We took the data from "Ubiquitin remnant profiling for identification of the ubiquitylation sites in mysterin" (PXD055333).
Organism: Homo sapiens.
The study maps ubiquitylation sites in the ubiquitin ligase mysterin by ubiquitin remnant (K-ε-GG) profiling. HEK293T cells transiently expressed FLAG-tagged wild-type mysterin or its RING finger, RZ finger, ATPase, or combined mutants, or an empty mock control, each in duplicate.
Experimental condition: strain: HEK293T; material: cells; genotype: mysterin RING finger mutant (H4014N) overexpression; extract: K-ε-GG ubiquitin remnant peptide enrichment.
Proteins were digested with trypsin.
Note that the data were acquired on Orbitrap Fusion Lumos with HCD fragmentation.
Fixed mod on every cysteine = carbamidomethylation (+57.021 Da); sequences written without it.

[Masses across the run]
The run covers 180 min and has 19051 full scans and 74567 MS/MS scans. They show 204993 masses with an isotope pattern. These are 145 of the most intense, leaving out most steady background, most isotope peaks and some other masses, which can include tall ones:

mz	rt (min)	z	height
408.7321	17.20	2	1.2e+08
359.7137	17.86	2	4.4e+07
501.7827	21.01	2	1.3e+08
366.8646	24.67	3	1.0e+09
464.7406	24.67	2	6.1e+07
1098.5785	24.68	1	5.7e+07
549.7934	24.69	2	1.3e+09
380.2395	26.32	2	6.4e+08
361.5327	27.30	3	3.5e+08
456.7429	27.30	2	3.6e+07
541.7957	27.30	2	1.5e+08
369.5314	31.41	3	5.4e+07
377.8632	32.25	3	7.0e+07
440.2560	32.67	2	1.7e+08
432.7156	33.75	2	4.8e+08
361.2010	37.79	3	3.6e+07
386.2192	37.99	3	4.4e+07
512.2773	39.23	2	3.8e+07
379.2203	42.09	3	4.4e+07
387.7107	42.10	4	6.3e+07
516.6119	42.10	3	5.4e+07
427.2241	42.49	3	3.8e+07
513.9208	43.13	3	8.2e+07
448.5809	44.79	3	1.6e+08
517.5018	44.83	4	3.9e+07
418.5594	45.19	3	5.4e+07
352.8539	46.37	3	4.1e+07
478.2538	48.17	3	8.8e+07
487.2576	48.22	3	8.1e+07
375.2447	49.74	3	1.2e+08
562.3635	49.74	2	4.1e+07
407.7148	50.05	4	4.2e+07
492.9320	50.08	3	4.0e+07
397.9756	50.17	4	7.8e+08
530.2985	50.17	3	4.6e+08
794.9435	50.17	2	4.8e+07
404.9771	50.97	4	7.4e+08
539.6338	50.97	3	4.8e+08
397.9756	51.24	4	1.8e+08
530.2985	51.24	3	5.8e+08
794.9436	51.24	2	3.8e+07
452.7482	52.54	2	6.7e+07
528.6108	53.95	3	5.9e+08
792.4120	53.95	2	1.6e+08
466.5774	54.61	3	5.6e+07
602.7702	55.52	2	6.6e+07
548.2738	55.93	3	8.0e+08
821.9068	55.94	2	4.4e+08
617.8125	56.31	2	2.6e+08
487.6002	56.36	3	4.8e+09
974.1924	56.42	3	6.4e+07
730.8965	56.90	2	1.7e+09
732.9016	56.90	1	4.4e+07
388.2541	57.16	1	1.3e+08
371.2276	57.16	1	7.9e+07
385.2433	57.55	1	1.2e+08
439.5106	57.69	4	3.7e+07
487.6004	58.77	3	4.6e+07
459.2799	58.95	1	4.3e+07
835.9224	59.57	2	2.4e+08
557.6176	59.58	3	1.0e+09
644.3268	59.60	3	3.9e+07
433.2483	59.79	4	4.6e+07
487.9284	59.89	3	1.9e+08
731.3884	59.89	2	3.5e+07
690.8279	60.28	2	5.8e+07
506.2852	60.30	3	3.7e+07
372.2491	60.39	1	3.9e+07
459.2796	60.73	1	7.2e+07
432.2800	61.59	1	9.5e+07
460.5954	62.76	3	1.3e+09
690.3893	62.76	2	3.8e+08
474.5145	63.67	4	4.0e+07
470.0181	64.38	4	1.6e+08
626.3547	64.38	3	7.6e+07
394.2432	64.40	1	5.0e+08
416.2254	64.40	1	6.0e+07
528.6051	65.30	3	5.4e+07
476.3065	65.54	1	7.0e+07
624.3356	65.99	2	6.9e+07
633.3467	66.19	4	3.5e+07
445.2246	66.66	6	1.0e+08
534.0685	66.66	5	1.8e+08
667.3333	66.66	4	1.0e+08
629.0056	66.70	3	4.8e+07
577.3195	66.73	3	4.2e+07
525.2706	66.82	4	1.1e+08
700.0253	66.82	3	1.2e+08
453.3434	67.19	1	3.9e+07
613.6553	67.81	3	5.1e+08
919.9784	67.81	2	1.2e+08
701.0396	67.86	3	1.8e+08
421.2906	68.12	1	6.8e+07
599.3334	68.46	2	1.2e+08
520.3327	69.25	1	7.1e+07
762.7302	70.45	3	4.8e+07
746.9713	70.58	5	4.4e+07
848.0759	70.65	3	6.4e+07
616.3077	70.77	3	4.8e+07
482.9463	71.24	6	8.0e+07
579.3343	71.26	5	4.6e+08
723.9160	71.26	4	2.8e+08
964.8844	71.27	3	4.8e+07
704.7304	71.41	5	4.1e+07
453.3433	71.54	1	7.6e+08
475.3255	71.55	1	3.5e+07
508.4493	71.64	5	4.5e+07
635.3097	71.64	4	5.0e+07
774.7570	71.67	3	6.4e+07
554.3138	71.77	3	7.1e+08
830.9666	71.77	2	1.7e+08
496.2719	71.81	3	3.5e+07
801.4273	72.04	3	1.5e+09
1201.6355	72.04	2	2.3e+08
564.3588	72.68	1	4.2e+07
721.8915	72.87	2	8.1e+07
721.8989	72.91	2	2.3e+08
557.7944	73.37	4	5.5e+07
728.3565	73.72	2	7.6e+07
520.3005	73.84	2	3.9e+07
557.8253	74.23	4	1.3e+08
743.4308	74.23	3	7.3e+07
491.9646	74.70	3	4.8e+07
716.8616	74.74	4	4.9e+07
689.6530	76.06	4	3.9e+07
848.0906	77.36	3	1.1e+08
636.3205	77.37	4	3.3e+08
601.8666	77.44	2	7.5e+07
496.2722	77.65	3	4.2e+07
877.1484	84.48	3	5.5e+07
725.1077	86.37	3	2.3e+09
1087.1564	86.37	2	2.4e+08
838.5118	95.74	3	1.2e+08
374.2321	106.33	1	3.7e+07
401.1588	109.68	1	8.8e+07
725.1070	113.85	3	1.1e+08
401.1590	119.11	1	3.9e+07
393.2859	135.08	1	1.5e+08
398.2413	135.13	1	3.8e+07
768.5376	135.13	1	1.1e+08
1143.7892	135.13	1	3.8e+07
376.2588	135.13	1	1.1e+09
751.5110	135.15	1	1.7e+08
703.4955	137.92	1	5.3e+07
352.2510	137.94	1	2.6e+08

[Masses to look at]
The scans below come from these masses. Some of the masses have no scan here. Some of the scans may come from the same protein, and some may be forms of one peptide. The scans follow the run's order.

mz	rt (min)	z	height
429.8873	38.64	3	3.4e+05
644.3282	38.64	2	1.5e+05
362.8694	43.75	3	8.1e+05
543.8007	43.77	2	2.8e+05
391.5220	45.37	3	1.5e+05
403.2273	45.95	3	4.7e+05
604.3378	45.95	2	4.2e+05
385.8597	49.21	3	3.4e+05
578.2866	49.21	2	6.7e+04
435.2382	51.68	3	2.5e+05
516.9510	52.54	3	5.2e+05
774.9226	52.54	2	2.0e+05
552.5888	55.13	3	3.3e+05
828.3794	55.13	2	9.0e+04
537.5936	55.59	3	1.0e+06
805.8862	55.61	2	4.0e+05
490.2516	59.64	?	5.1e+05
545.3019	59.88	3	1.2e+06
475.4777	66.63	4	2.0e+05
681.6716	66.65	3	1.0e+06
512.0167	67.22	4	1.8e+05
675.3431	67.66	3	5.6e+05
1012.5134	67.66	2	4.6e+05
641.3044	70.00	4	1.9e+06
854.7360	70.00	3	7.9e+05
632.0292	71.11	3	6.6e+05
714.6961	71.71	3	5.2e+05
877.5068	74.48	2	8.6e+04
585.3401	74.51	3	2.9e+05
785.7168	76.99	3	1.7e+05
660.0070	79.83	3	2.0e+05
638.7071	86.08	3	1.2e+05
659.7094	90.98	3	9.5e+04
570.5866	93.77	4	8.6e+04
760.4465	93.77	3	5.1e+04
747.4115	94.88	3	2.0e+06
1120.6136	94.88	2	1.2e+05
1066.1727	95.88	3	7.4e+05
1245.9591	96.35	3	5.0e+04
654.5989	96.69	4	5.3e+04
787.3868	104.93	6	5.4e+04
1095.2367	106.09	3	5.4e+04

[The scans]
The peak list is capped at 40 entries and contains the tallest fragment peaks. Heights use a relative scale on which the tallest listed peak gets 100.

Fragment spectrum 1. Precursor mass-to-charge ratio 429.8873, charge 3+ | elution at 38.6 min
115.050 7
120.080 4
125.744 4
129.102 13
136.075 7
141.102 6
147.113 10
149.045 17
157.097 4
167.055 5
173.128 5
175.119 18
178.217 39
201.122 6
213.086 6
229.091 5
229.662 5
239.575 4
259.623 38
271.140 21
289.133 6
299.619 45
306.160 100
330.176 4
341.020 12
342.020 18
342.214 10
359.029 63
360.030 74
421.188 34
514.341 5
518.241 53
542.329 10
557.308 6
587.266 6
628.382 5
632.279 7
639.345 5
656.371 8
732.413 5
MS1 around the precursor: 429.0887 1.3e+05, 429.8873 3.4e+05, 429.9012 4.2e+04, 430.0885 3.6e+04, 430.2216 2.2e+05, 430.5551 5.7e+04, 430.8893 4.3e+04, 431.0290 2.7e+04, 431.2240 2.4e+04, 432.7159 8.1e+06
Interpreted peaks:
175.12 y1
306.16 y2
421.19 y3
518.24 y4
259.62 y4++
632.28 y5
342.21 b2
542.33 b4
656.37 b5
289.13 y2-NH3
639.35 b5-NH3
628.38 a5
173.13 internal-SI-CO
201.12 internal-SI
213.09 internal-PD
330.18 internal-K[GG]S
557.31 internal-K[GG]SIN
Top hit: VK[GG]SINNPDMR (0.99)

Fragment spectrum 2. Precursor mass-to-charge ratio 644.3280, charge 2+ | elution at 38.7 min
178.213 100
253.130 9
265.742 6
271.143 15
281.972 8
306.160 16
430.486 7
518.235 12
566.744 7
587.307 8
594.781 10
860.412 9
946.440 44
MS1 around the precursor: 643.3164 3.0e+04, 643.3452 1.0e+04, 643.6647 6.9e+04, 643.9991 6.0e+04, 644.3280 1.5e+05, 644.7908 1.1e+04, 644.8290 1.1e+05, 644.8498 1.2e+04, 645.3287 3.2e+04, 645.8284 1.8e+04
Interpreted peaks:
306.16 y2
518.24 y4
946.44 y8
Top hit: VK[GG]SINNPDMR (0.90)

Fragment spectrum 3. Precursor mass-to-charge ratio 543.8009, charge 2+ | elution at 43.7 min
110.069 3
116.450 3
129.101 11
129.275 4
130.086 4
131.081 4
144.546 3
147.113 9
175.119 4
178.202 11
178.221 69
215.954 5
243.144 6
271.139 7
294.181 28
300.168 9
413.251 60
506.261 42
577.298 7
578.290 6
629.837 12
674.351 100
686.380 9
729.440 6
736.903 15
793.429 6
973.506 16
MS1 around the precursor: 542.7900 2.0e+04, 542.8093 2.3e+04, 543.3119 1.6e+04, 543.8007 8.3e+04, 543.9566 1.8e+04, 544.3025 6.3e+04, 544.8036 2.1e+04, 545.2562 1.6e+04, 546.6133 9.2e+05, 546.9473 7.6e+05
Interpreted peaks:
147.11 y1
294.18 y2
506.26 y4
577.30 y5
674.35 y6
973.51 y8
413.25 b3
129.10 y1-H2O
130.09 y1-NH3
300.17 internal-GK[GG]
Top hit: IGK[GG]PAPDFK (0.99)

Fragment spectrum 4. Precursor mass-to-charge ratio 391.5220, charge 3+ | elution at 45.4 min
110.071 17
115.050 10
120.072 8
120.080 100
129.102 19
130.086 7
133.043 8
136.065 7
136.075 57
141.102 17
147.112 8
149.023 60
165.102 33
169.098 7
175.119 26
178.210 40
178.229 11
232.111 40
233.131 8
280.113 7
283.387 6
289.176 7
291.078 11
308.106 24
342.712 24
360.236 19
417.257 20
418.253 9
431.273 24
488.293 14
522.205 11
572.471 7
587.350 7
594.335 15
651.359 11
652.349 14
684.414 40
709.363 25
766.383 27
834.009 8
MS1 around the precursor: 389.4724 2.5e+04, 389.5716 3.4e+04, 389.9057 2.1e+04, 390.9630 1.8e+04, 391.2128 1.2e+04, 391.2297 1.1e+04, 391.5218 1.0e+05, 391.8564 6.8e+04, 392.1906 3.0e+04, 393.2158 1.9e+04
Interpreted peaks:
175.12 y1
417.26 y2
488.29 y3
651.36 y4
766.38 y5
308.11 b2
522.21 b4
280.11 a2
120.08 Imm-F
133.04 Imm-C(cam)
136.08 Imm-Y
Top hit: FCVDYAK[GG]R (0.99)

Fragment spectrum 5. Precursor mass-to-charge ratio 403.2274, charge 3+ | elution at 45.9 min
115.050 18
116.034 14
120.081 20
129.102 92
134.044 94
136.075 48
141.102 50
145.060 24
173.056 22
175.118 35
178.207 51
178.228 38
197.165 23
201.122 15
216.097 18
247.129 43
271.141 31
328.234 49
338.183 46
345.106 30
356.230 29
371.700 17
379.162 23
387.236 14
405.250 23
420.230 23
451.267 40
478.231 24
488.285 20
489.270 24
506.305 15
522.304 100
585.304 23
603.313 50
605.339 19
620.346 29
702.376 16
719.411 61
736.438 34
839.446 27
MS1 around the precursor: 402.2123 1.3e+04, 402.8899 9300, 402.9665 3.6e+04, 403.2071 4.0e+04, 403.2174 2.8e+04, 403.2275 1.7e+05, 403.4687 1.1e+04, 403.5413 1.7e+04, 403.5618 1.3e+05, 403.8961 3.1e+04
Interpreted peaks:
134.04 y1
247.13 y2
489.27 y3
702.38 y5
405.25 b3
506.31 b4
620.35 b5
719.41 b6
116.03 y1-H2O
387.24 b3-H2O
488.29 b4-H2O
603.31 b5-NH3
379.16 internal-YTN
478.23 internal-YTNV
136.08 Imm-Y
Top hit: KIYTNVK[GG]ID (0.99)

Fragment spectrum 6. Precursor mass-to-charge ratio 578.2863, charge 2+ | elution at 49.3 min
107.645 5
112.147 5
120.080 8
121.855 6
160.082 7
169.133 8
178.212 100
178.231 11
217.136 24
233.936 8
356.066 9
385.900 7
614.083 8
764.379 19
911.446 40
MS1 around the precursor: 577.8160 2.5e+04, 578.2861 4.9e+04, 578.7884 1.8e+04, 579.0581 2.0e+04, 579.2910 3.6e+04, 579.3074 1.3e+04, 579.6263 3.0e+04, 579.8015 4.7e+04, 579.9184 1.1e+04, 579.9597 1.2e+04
Interpreted peaks:
764.38 y5
911.45 y6
217.14 a2
120.08 Imm-F
Top hit: IMFSEMK[GG]R (0.90)

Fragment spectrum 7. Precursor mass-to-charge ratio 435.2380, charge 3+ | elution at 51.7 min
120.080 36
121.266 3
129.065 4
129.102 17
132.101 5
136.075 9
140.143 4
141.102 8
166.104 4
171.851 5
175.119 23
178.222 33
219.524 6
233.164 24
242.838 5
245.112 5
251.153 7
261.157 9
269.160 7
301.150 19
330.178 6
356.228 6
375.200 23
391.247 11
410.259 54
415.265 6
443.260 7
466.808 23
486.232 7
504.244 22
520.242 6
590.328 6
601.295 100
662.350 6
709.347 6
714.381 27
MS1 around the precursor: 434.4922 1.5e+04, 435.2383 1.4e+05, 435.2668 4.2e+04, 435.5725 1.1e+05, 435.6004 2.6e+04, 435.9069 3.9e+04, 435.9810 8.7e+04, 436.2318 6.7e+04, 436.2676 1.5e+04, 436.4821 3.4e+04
Interpreted peaks:
175.12 y1
375.20 y3
504.24 y4
601.30 y5
301.15 y5++
714.38 y6
261.16 b2
590.33 b4
486.23 y4-H2O
330.18 b3-H2O
233.16 a2
356.23 internal-K[GG]L
443.26 internal-SK[GG]L
120.08 Imm-F
Top hit: LFSK[GG]LPEAER (0.99)

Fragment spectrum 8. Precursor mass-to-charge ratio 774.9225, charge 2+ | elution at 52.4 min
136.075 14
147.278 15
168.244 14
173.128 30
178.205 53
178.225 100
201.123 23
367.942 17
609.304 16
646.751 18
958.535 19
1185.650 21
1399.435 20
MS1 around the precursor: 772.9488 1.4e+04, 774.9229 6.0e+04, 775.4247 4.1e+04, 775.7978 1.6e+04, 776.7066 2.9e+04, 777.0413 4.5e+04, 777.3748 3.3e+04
Interpreted peaks:
958.54 y7
1185.65 y9
201.12 b2
173.13 a2
136.08 Imm-Y
Top hit: TVYNLNDK[GG]QIVK (0.80); or TVYNLNDKQIVK[GG] (0.10)

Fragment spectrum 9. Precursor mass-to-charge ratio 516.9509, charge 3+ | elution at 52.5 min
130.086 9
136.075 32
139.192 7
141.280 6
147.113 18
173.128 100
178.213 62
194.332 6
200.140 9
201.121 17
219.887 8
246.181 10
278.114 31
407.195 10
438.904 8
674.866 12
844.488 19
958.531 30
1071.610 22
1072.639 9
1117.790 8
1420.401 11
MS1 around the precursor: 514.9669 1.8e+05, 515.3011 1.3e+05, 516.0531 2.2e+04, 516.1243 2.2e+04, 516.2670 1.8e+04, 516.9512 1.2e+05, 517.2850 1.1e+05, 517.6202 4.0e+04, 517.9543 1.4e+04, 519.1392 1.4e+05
Interpreted peaks:
147.11 y1
246.18 y2
844.49 y6
958.53 y7
1071.61 y8
674.87 y10++
201.12 b2
130.09 y1-NH3
173.13 a2
278.11 internal-YN
136.08 Imm-Y
Top hit: TVYNLNDK[GG]QIVK (0.99)

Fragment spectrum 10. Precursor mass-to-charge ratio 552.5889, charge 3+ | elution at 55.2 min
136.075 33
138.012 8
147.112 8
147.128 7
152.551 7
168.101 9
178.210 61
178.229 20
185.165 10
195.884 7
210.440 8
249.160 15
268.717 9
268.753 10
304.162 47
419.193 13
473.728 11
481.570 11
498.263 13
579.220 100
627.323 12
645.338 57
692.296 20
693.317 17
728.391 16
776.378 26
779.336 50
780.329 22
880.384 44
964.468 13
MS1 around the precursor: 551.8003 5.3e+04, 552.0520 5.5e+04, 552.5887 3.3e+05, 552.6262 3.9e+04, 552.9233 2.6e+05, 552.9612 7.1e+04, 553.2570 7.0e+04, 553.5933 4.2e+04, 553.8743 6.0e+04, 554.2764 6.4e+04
Interpreted peaks:
304.16 y2
419.19 y3
579.22 y4
779.34 y6
880.38 y7
498.26 b4
645.34 b5
776.38 b6
627.32 b5-H2O
473.73 b8-H2O++
Top hit: K[GG]PASFMTSICDER (0.99)

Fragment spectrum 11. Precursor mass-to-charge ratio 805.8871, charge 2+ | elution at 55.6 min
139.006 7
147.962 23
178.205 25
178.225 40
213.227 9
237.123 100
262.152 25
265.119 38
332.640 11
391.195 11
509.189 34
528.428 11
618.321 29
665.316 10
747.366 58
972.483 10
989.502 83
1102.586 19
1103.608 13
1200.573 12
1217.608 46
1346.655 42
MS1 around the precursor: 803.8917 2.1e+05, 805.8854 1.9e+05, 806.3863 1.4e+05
Interpreted peaks:
262.15 y2
391.20 y3
618.32 y5
747.37 y6
989.50 y7
1102.59 y8
1217.61 y9
1346.66 y10
265.12 b2
509.19 b4
972.48 y7-NH3
665.32 y10-NH3++
237.12 a2
Top hit: TYEDIK[GG]ENLESR (0.99)

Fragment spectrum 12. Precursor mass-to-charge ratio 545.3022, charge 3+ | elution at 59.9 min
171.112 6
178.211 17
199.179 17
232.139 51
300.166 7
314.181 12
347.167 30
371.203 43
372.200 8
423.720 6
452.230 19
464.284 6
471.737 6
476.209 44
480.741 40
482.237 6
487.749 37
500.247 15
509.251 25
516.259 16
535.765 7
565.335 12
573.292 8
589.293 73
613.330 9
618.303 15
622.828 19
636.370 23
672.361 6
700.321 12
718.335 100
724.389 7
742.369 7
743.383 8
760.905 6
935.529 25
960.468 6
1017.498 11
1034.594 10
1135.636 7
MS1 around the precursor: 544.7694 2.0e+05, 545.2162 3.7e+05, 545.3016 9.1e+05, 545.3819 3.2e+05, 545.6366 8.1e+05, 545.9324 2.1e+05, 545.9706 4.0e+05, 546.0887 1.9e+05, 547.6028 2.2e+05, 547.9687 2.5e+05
Interpreted peaks:
464.28 y4
565.34 y5
636.37 y6
935.53 y8
1034.59 y9
1135.64 y10
760.91 y14++
171.11 b2
Top hit: LGQEATVGK[GG]ATGFLK (0.90)

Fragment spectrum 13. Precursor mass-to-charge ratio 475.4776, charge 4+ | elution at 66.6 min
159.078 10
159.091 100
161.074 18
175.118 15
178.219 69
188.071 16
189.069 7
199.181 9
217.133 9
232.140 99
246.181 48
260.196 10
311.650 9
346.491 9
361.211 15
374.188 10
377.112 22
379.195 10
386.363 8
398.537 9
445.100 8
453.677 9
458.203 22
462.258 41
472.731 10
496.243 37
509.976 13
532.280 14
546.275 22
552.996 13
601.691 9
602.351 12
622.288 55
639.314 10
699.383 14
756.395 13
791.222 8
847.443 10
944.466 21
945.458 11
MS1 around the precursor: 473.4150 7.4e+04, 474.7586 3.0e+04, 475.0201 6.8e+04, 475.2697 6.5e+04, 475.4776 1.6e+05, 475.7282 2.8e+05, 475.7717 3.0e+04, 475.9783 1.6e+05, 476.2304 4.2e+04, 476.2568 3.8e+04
Interpreted peaks:
246.18 y2
361.21 y3
462.26 y4
622.29 y5
311.65 y5++
189.07 b2
944.47 b7
472.73 b7++
546.28 b8++
639.31 b9++
161.07 a2
374.19 internal-MK[GG]
377.11 internal-CTD
159.09 Imm-W
Top hit: GMK[GG]DRLEFWCTDVK (0.99)

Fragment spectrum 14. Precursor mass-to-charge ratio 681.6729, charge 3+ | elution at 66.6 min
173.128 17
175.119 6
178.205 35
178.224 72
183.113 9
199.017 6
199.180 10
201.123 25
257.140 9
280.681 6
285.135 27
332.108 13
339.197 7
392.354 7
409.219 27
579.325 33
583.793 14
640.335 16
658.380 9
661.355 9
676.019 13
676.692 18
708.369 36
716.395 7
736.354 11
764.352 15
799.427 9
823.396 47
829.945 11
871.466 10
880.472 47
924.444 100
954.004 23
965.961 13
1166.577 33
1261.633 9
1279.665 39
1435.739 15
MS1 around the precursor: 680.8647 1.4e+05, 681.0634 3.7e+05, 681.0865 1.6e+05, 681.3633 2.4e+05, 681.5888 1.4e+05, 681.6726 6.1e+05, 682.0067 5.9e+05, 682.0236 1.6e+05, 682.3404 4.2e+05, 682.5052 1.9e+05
Interpreted peaks:
175.12 y1
409.22 y3
579.33 y5
708.37 y6
823.40 y7
924.44 y8
1166.58 y9
583.79 y9++
1279.67 y10
640.34 y10++
1435.74 y12
201.12 b2
764.35 b7
183.11 b2-H2O
173.13 a2
736.35 a7
332.11 internal-SED
Top hit: LSEDYGVLK[GG]TDEGIAYR (0.99)

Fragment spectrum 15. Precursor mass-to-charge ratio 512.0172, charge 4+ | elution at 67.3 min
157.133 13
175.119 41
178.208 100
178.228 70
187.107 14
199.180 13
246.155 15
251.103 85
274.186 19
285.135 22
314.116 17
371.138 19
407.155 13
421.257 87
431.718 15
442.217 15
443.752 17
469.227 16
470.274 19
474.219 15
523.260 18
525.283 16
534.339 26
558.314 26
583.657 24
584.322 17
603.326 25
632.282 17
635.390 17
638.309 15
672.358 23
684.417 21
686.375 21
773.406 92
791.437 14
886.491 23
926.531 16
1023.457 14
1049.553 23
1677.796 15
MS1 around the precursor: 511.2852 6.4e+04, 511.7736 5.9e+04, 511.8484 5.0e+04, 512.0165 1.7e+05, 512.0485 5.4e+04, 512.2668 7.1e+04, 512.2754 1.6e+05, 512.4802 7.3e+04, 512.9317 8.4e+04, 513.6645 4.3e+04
Interpreted peaks:
175.12 y1
274.19 y2
421.26 y3
534.34 y4
635.39 y5
686.38 y10++
791.44 y12++
407.16 b3
523.26 b8++
251.10 a2
Top hit: DYQGPLK[GG]EHEVTIFVR (0.99)

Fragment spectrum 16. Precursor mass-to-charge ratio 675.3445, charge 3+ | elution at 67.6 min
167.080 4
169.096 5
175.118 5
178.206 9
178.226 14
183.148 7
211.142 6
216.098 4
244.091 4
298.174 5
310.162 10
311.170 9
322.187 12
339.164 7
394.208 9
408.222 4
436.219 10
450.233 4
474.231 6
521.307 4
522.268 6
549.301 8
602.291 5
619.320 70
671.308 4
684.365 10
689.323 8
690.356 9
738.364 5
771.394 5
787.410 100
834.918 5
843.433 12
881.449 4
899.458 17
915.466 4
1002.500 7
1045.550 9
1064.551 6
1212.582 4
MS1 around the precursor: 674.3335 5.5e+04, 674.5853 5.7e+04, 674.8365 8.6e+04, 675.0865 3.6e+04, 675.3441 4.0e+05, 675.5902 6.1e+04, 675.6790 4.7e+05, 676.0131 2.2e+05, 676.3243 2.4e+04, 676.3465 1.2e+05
Interpreted peaks:
175.12 y1
322.19 y2
522.27 y4
619.32 y5
310.16 y5++
690.36 y6
787.41 y7
394.21 y7++
915.47 y8
1002.50 y9
738.36 y13++
843.43 y15++
339.16 b3
436.22 b4
549.30 b5
602.29 y5-NH3
834.92 y15-NH3++
311.17 a3
408.22 a4
521.31 a5
169.10 internal-PA
183.15 internal-LP-CO
211.14 internal-LP
216.10 internal-SQ
298.17 internal-PLS
474.23 internal-SSGK[GG]
684.37 internal-PLSSGK[GG]
Top hit: [Gln->pyro-Glu]-QNLPLSSGK[GG]SQPAPAEFR (0.99)

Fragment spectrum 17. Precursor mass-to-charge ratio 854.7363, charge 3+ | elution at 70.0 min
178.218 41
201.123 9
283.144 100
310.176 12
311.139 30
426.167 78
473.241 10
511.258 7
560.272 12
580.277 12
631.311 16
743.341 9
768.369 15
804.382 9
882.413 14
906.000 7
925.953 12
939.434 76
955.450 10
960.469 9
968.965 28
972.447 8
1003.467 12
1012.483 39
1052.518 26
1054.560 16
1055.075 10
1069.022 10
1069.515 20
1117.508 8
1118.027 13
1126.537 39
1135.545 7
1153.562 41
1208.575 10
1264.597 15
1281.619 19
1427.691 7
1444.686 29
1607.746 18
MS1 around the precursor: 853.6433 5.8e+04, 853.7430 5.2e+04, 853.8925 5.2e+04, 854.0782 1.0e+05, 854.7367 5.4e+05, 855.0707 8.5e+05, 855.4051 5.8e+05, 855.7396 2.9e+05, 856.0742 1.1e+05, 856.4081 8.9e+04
Interpreted peaks:
310.18 y2
473.24 y3
560.27 y4
631.31 y5
768.37 y6
882.41 y7
939.43 y8
1052.52 y9
1153.56 y10
1281.62 y11
1444.69 y12
1607.75 y13
804.38 y13++
968.97 y15++
1012.48 y16++
1069.02 y17++
1126.54 y18++
311.14 b2
426.17 b3
955.45 b7
1135.55 y10-H2O
1264.60 y11-NH3
1003.47 y16-H2O++
283.14 a2
201.12 internal-LS
580.28 internal-SSK[GG]Y
1069.52 y17++ iso1
Top hit: FYDLSSK[GG]YYQTIGNHASYYK (0.99)

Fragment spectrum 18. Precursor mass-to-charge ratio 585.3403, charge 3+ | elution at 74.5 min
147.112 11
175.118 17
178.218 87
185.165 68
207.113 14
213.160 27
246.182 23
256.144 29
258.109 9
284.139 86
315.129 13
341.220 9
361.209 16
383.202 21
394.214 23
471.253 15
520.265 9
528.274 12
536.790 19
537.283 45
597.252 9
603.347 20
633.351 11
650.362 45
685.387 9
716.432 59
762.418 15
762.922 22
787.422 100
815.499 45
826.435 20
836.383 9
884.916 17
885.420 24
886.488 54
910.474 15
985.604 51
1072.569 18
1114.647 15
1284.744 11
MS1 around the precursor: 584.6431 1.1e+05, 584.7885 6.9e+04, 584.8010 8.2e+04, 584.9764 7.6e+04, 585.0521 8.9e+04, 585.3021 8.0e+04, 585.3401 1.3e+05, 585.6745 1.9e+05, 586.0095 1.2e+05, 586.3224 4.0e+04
Interpreted peaks:
147.11 y1
246.18 y2
361.21 y3
603.35 y4
716.43 y5
815.50 y6
985.60 y8
1114.65 y9
1284.74 y11
213.16 b2
341.22 b3
826.44 b8
762.92 y13-NH3++
185.17 a2
315.13 internal-QEG
471.25 internal-LK[GG]D
Top hit: VIQEGLEGLVLK[GG]DVK (0.99)

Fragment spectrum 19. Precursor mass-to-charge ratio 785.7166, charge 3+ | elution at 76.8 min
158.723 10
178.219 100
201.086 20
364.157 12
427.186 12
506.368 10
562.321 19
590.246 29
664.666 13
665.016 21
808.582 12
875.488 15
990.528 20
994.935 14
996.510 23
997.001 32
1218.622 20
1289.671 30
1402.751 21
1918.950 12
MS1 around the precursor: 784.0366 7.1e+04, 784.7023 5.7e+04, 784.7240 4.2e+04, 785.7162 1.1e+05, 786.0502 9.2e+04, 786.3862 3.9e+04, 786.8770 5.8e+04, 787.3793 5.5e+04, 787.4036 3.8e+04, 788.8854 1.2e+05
Interpreted peaks:
562.32 y6
875.49 y8
990.53 y9
1218.62 y11
1289.67 y12
1402.75 y13
996.51 y18++
664.67 y18+++
201.09 b2
364.16 b3
590.25 b5
Top hit: EAYPEEAYIADLDAK[GG]SGASLK (0.90)

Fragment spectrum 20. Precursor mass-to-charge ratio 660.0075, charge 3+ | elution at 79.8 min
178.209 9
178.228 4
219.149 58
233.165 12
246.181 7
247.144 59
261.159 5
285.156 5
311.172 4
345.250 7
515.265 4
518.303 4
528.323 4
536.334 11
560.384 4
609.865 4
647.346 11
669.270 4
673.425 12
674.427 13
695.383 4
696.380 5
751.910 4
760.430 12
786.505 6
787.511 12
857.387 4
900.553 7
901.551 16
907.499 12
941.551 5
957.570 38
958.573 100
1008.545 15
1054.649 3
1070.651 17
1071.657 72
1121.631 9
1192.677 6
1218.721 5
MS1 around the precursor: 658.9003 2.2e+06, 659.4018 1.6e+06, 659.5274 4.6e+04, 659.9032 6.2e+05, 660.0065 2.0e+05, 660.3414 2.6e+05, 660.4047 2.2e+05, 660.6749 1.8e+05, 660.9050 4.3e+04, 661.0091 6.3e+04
Interpreted peaks:
518.30 y3
647.35 y4
760.43 y5
907.50 y6
1008.55 y7
1121.63 y8
1192.68 y9
857.39 b8
669.27 b6-H2O
Top hit: QMTDPNVALTFLEK[GG]TR (0.90)
Likely interfering peptide: VFIGNLNTLVVK (2+), giving y2 246.18, b2 247.14, y3 345.25, y6 673.43, y7 786.51, y8 900.55, y9 957.57, y10 1070.65

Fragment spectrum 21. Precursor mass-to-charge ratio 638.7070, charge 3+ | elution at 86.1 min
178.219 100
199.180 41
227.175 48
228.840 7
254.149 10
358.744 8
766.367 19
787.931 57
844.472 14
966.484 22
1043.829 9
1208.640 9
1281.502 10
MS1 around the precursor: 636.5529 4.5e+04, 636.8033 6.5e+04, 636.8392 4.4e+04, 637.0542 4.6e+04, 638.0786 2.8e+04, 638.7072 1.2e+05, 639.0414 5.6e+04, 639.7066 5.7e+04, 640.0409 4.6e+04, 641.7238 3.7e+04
Interpreted peaks:
766.37 y6
966.48 y8
1208.64 y9
787.93 y13++
844.47 y14++
227.18 b2
199.18 a2
254.15 internal-PGV
Top hit: LLLPGVIK[GG]TVYNLNDK (0.90)

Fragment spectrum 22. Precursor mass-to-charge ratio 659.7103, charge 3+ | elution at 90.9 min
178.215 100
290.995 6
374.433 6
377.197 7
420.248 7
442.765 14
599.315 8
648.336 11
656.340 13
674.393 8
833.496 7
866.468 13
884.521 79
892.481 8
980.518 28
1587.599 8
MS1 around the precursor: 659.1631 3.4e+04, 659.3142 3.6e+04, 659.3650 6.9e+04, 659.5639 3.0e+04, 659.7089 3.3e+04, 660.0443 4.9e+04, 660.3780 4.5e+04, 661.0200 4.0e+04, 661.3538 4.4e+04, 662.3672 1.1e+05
Interpreted peaks:
674.39 y6
884.52 y8
442.77 y8++
599.32 b5
656.34 b6
377.20 b7++
866.47 b8
980.52 b9
Top hit: K[GG]EGGLGPLNIPLLADVTR (0.90)

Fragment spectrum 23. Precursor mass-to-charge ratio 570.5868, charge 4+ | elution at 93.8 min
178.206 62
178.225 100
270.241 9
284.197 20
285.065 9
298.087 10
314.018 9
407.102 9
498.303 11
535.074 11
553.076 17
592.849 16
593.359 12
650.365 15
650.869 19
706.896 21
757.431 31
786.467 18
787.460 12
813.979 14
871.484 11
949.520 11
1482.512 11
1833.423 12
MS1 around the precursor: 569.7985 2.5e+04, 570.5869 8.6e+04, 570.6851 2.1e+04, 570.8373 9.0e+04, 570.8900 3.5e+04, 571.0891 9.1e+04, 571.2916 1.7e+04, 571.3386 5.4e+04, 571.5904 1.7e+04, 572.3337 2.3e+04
Interpreted peaks:
786.47 y6
592.85 y9++
650.37 y10++
706.90 y11++
757.43 y12++
813.98 y13++
284.20 b3
650.87 y10++ iso1
Top hit: LGLVGVNLTLDGVK[GG]SWLKPR (0.90)

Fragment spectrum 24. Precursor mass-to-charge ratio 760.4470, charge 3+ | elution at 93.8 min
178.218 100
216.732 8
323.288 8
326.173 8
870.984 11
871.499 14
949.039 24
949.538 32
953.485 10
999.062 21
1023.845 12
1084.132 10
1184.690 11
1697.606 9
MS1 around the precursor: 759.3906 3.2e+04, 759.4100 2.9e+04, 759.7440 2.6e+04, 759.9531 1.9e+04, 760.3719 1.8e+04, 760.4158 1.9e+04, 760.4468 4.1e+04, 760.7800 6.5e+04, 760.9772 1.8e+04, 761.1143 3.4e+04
Interpreted peaks:
1184.69 y9
870.98 y14++
949.04 y16++
949.54 y16++ iso1
Top hit: LGLVGVNLTLDGVKSWLK[GG]PR (0.30); or LGLVGVNLTLDGVK[GG]SWLKPR (0.25); or anything else (0.45)

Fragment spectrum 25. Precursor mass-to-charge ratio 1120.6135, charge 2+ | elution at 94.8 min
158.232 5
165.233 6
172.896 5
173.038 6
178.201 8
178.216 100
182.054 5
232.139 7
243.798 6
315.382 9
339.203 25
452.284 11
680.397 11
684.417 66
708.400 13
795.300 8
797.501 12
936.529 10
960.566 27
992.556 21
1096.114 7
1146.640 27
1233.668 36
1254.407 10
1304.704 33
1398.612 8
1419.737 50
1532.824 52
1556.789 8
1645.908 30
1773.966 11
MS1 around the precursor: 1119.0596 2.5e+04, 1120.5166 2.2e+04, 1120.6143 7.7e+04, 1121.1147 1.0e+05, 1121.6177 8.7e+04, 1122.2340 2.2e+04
Interpreted peaks:
232.14 y2
684.42 y5
797.50 y6
960.57 y7
1146.64 y8
1233.67 y9
1304.70 y10
1419.74 y11
1532.82 y12
1645.91 y13
1773.97 y14
992.56 y16++
708.40 b7
936.53 b9
1556.79 b14
339.20 internal-QPL
452.28 internal-PLQL
680.40 internal-PLQLLD
Top hit: AGQPLQLLDASWYLPK[GG]LGR (0.99)

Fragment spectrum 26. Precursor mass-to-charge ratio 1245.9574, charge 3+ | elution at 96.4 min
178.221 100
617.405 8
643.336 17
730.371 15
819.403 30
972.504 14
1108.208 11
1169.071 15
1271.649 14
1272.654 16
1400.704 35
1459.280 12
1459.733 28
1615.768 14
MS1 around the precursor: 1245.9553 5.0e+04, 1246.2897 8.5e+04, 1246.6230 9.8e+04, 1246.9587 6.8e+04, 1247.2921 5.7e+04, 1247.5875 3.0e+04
Interpreted peaks:
643.34 y5
730.37 y6
972.50 y7
1271.65 y10
1615.77 y13
819.40 b8
1400.70 b14
1272.65 y10 iso1
Top hit: DGIEPGHIPGTVNIPFTDFLSQEGLEK[GG]SPEEIR (0.60); or anything else (0.40)

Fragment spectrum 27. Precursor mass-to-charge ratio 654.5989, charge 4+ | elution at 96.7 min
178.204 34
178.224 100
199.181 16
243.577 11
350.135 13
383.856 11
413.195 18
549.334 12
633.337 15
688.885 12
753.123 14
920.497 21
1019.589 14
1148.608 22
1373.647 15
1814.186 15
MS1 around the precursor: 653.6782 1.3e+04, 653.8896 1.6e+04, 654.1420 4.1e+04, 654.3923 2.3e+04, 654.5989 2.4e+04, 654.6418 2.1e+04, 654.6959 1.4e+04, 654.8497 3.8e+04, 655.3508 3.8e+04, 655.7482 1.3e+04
Interpreted peaks:
549.33 y5
920.50 y7
1019.59 y8
1148.61 y9
413.20 b3
350.14 internal-DYA
Top hit: QHFPATPLLDYALEVEK[GG]ITTSK (0.60); or anything else (0.40)

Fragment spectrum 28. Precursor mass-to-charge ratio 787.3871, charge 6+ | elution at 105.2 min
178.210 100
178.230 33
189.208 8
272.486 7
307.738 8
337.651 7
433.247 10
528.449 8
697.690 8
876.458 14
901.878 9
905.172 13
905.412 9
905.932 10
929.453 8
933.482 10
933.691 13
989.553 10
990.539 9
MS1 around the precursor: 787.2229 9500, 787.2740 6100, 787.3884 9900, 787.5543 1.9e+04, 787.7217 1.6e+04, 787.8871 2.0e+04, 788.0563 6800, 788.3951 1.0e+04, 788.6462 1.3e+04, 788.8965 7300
Interpreted peaks: -
Top hit: unidentified

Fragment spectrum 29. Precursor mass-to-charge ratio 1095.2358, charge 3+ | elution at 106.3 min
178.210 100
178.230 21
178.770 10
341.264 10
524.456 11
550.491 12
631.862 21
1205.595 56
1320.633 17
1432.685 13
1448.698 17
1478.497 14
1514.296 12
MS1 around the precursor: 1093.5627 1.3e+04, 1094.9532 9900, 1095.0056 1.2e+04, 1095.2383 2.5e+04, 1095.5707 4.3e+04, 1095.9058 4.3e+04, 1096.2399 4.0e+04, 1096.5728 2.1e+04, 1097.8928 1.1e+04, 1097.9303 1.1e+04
Interpreted peaks:
1205.60 y11
1320.63 y12
1448.70 y13
631.86 b9++
Top hit: K[GG]LWHQLTLQVLDFVQDPCFAQGDGLIK (0.60); or anything else (0.40)

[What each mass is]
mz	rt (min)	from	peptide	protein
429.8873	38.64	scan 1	VK[GG]SINNPDMR	ACLY
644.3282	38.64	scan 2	VK[GG]SINNPDMR	ACLY
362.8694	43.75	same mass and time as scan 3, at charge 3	IGK[GG]PAPDFK	PRDX2
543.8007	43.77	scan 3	IGK[GG]PAPDFK	PRDX2
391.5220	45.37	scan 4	FCVDYAK[GG]R	LIG3
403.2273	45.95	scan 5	KIYTNVK[GG]ID	TM9SF3
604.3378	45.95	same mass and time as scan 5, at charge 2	KIYTNVK[GG]ID	TM9SF3
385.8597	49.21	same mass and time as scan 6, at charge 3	IMFSEMK[GG]R	LIG3
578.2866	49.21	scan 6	IMFSEMK[GG]R	LIG3
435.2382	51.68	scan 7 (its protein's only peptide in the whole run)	LFSK[GG]LPEAER	GRAMD1A (rests on one peptide)
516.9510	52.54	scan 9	TVYNLNDK[GG]QIVK	LIG3
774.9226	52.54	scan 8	TVYNLNDK[GG]QIVK (site uncertain)	LIG3
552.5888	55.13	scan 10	K[GG]PASFMTSICDER	ACLY
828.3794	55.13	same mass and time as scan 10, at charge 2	K[GG]PASFMTSICDER	ACLY
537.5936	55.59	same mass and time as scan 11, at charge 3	TYEDIK[GG]ENLESR	MPST
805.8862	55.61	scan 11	TYEDIK[GG]ENLESR	MPST
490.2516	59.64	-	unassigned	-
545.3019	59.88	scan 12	LGQEATVGK[GG]ATGFLK	ACLY
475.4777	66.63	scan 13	GMK[GG]DRLEFWCTDVK	PSMD13
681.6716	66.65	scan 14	LSEDYGVLK[GG]TDEGIAYR	PRDX2
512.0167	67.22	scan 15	DYQGPLK[GG]EHEVTIFVR	ACLY
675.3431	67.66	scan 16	[Gln->pyro-Glu]-QNLPLSSGK[GG]SQPAPAEFR	MPST
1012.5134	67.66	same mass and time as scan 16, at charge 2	[Gln->pyro-Glu]-QNLPLSSGK[GG]SQPAPAEFR	MPST
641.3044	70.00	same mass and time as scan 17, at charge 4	FYDLSSK[GG]YYQTIGNHASYYK	PSMD13
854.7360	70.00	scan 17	FYDLSSK[GG]YYQTIGNHASYYK	PSMD13
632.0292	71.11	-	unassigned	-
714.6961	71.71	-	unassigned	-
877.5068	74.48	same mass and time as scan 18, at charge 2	VIQEGLEGLVLK[GG]DVK	LIG3
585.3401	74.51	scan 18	VIQEGLEGLVLK[GG]DVK	LIG3
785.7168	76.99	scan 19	EAYPEEAYIADLDAK[GG]SGASLK	ACLY
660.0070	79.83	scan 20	QMTDPNVALTFLEK[GG]TR	PSMD13
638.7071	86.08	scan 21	LLLPGVIK[GG]TVYNLNDK	LIG3
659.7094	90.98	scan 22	K[GG]EGGLGPLNIPLLADVTR	PRDX2
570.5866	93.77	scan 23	LGLVGVNLTLDGVK[GG]SWLKPR	ACLY
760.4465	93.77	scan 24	LGLVGVNLTLDGVKSWLK[GG]PR (only a guess)	ACLY, if the peptide is right
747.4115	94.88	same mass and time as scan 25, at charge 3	AGQPLQLLDASWYLPK[GG]LGR	MPST
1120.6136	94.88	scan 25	AGQPLQLLDASWYLPK[GG]LGR	MPST
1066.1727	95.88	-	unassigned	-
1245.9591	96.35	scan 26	DGIEPGHIPGTVNIPFTDFLSQEGLEK[GG]SPEEIR (uncertain)	MPST, if the peptide is right
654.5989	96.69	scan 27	QHFPATPLLDYALEVEK[GG]ITTSK (uncertain)	ACLY, if the peptide is right
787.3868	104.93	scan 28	unassigned	-
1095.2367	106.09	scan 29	K[GG]LWHQLTLQVLDFVQDPCFAQGDGLIK (uncertain)	PSMD13, if the peptide is right

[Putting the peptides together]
- Scans 1, 2, 10, 12, 15, 19 and 23: 6 peptides of ATP-citrate synthase (ACLY, P53396). These scans cover residues 69-103, 245-265, 363-378, 836-848 and 977-986 of its 1101 residues. Scans 24 and 27 may belong here too.
- Scans 3, 14 and 22: 3 peptides of Peroxiredoxin-2 (PRDX2, P32119). These scans cover residues 8-16, 92-109 and 111-127 of its 198 residues.
- Scans 4, 6, 8, 9, 18 and 21: 5 peptides of DNA ligase 3 (LIG3, P49916). These scans cover residues 93-100, 309-328, 628-635 and 649-663 of its 1009 residues.
- Scans 11, 16 and 25: 3 peptides of 3-mercaptopyruvate sulfurtransferase (MPST, P25325). These scans cover residues 25-43, 138-155 and 165-176 of its 297 residues. Scan 26 may belong here too.
- Scans 13, 17 and 20: 3 peptides of 26S proteasome non-ATPase regulatory subunit 13 (PSMD13, Q9UNM6). These scans cover residues 86-101, 155-174 and 348-361 of its 376 residues. Scan 29 may belong here too.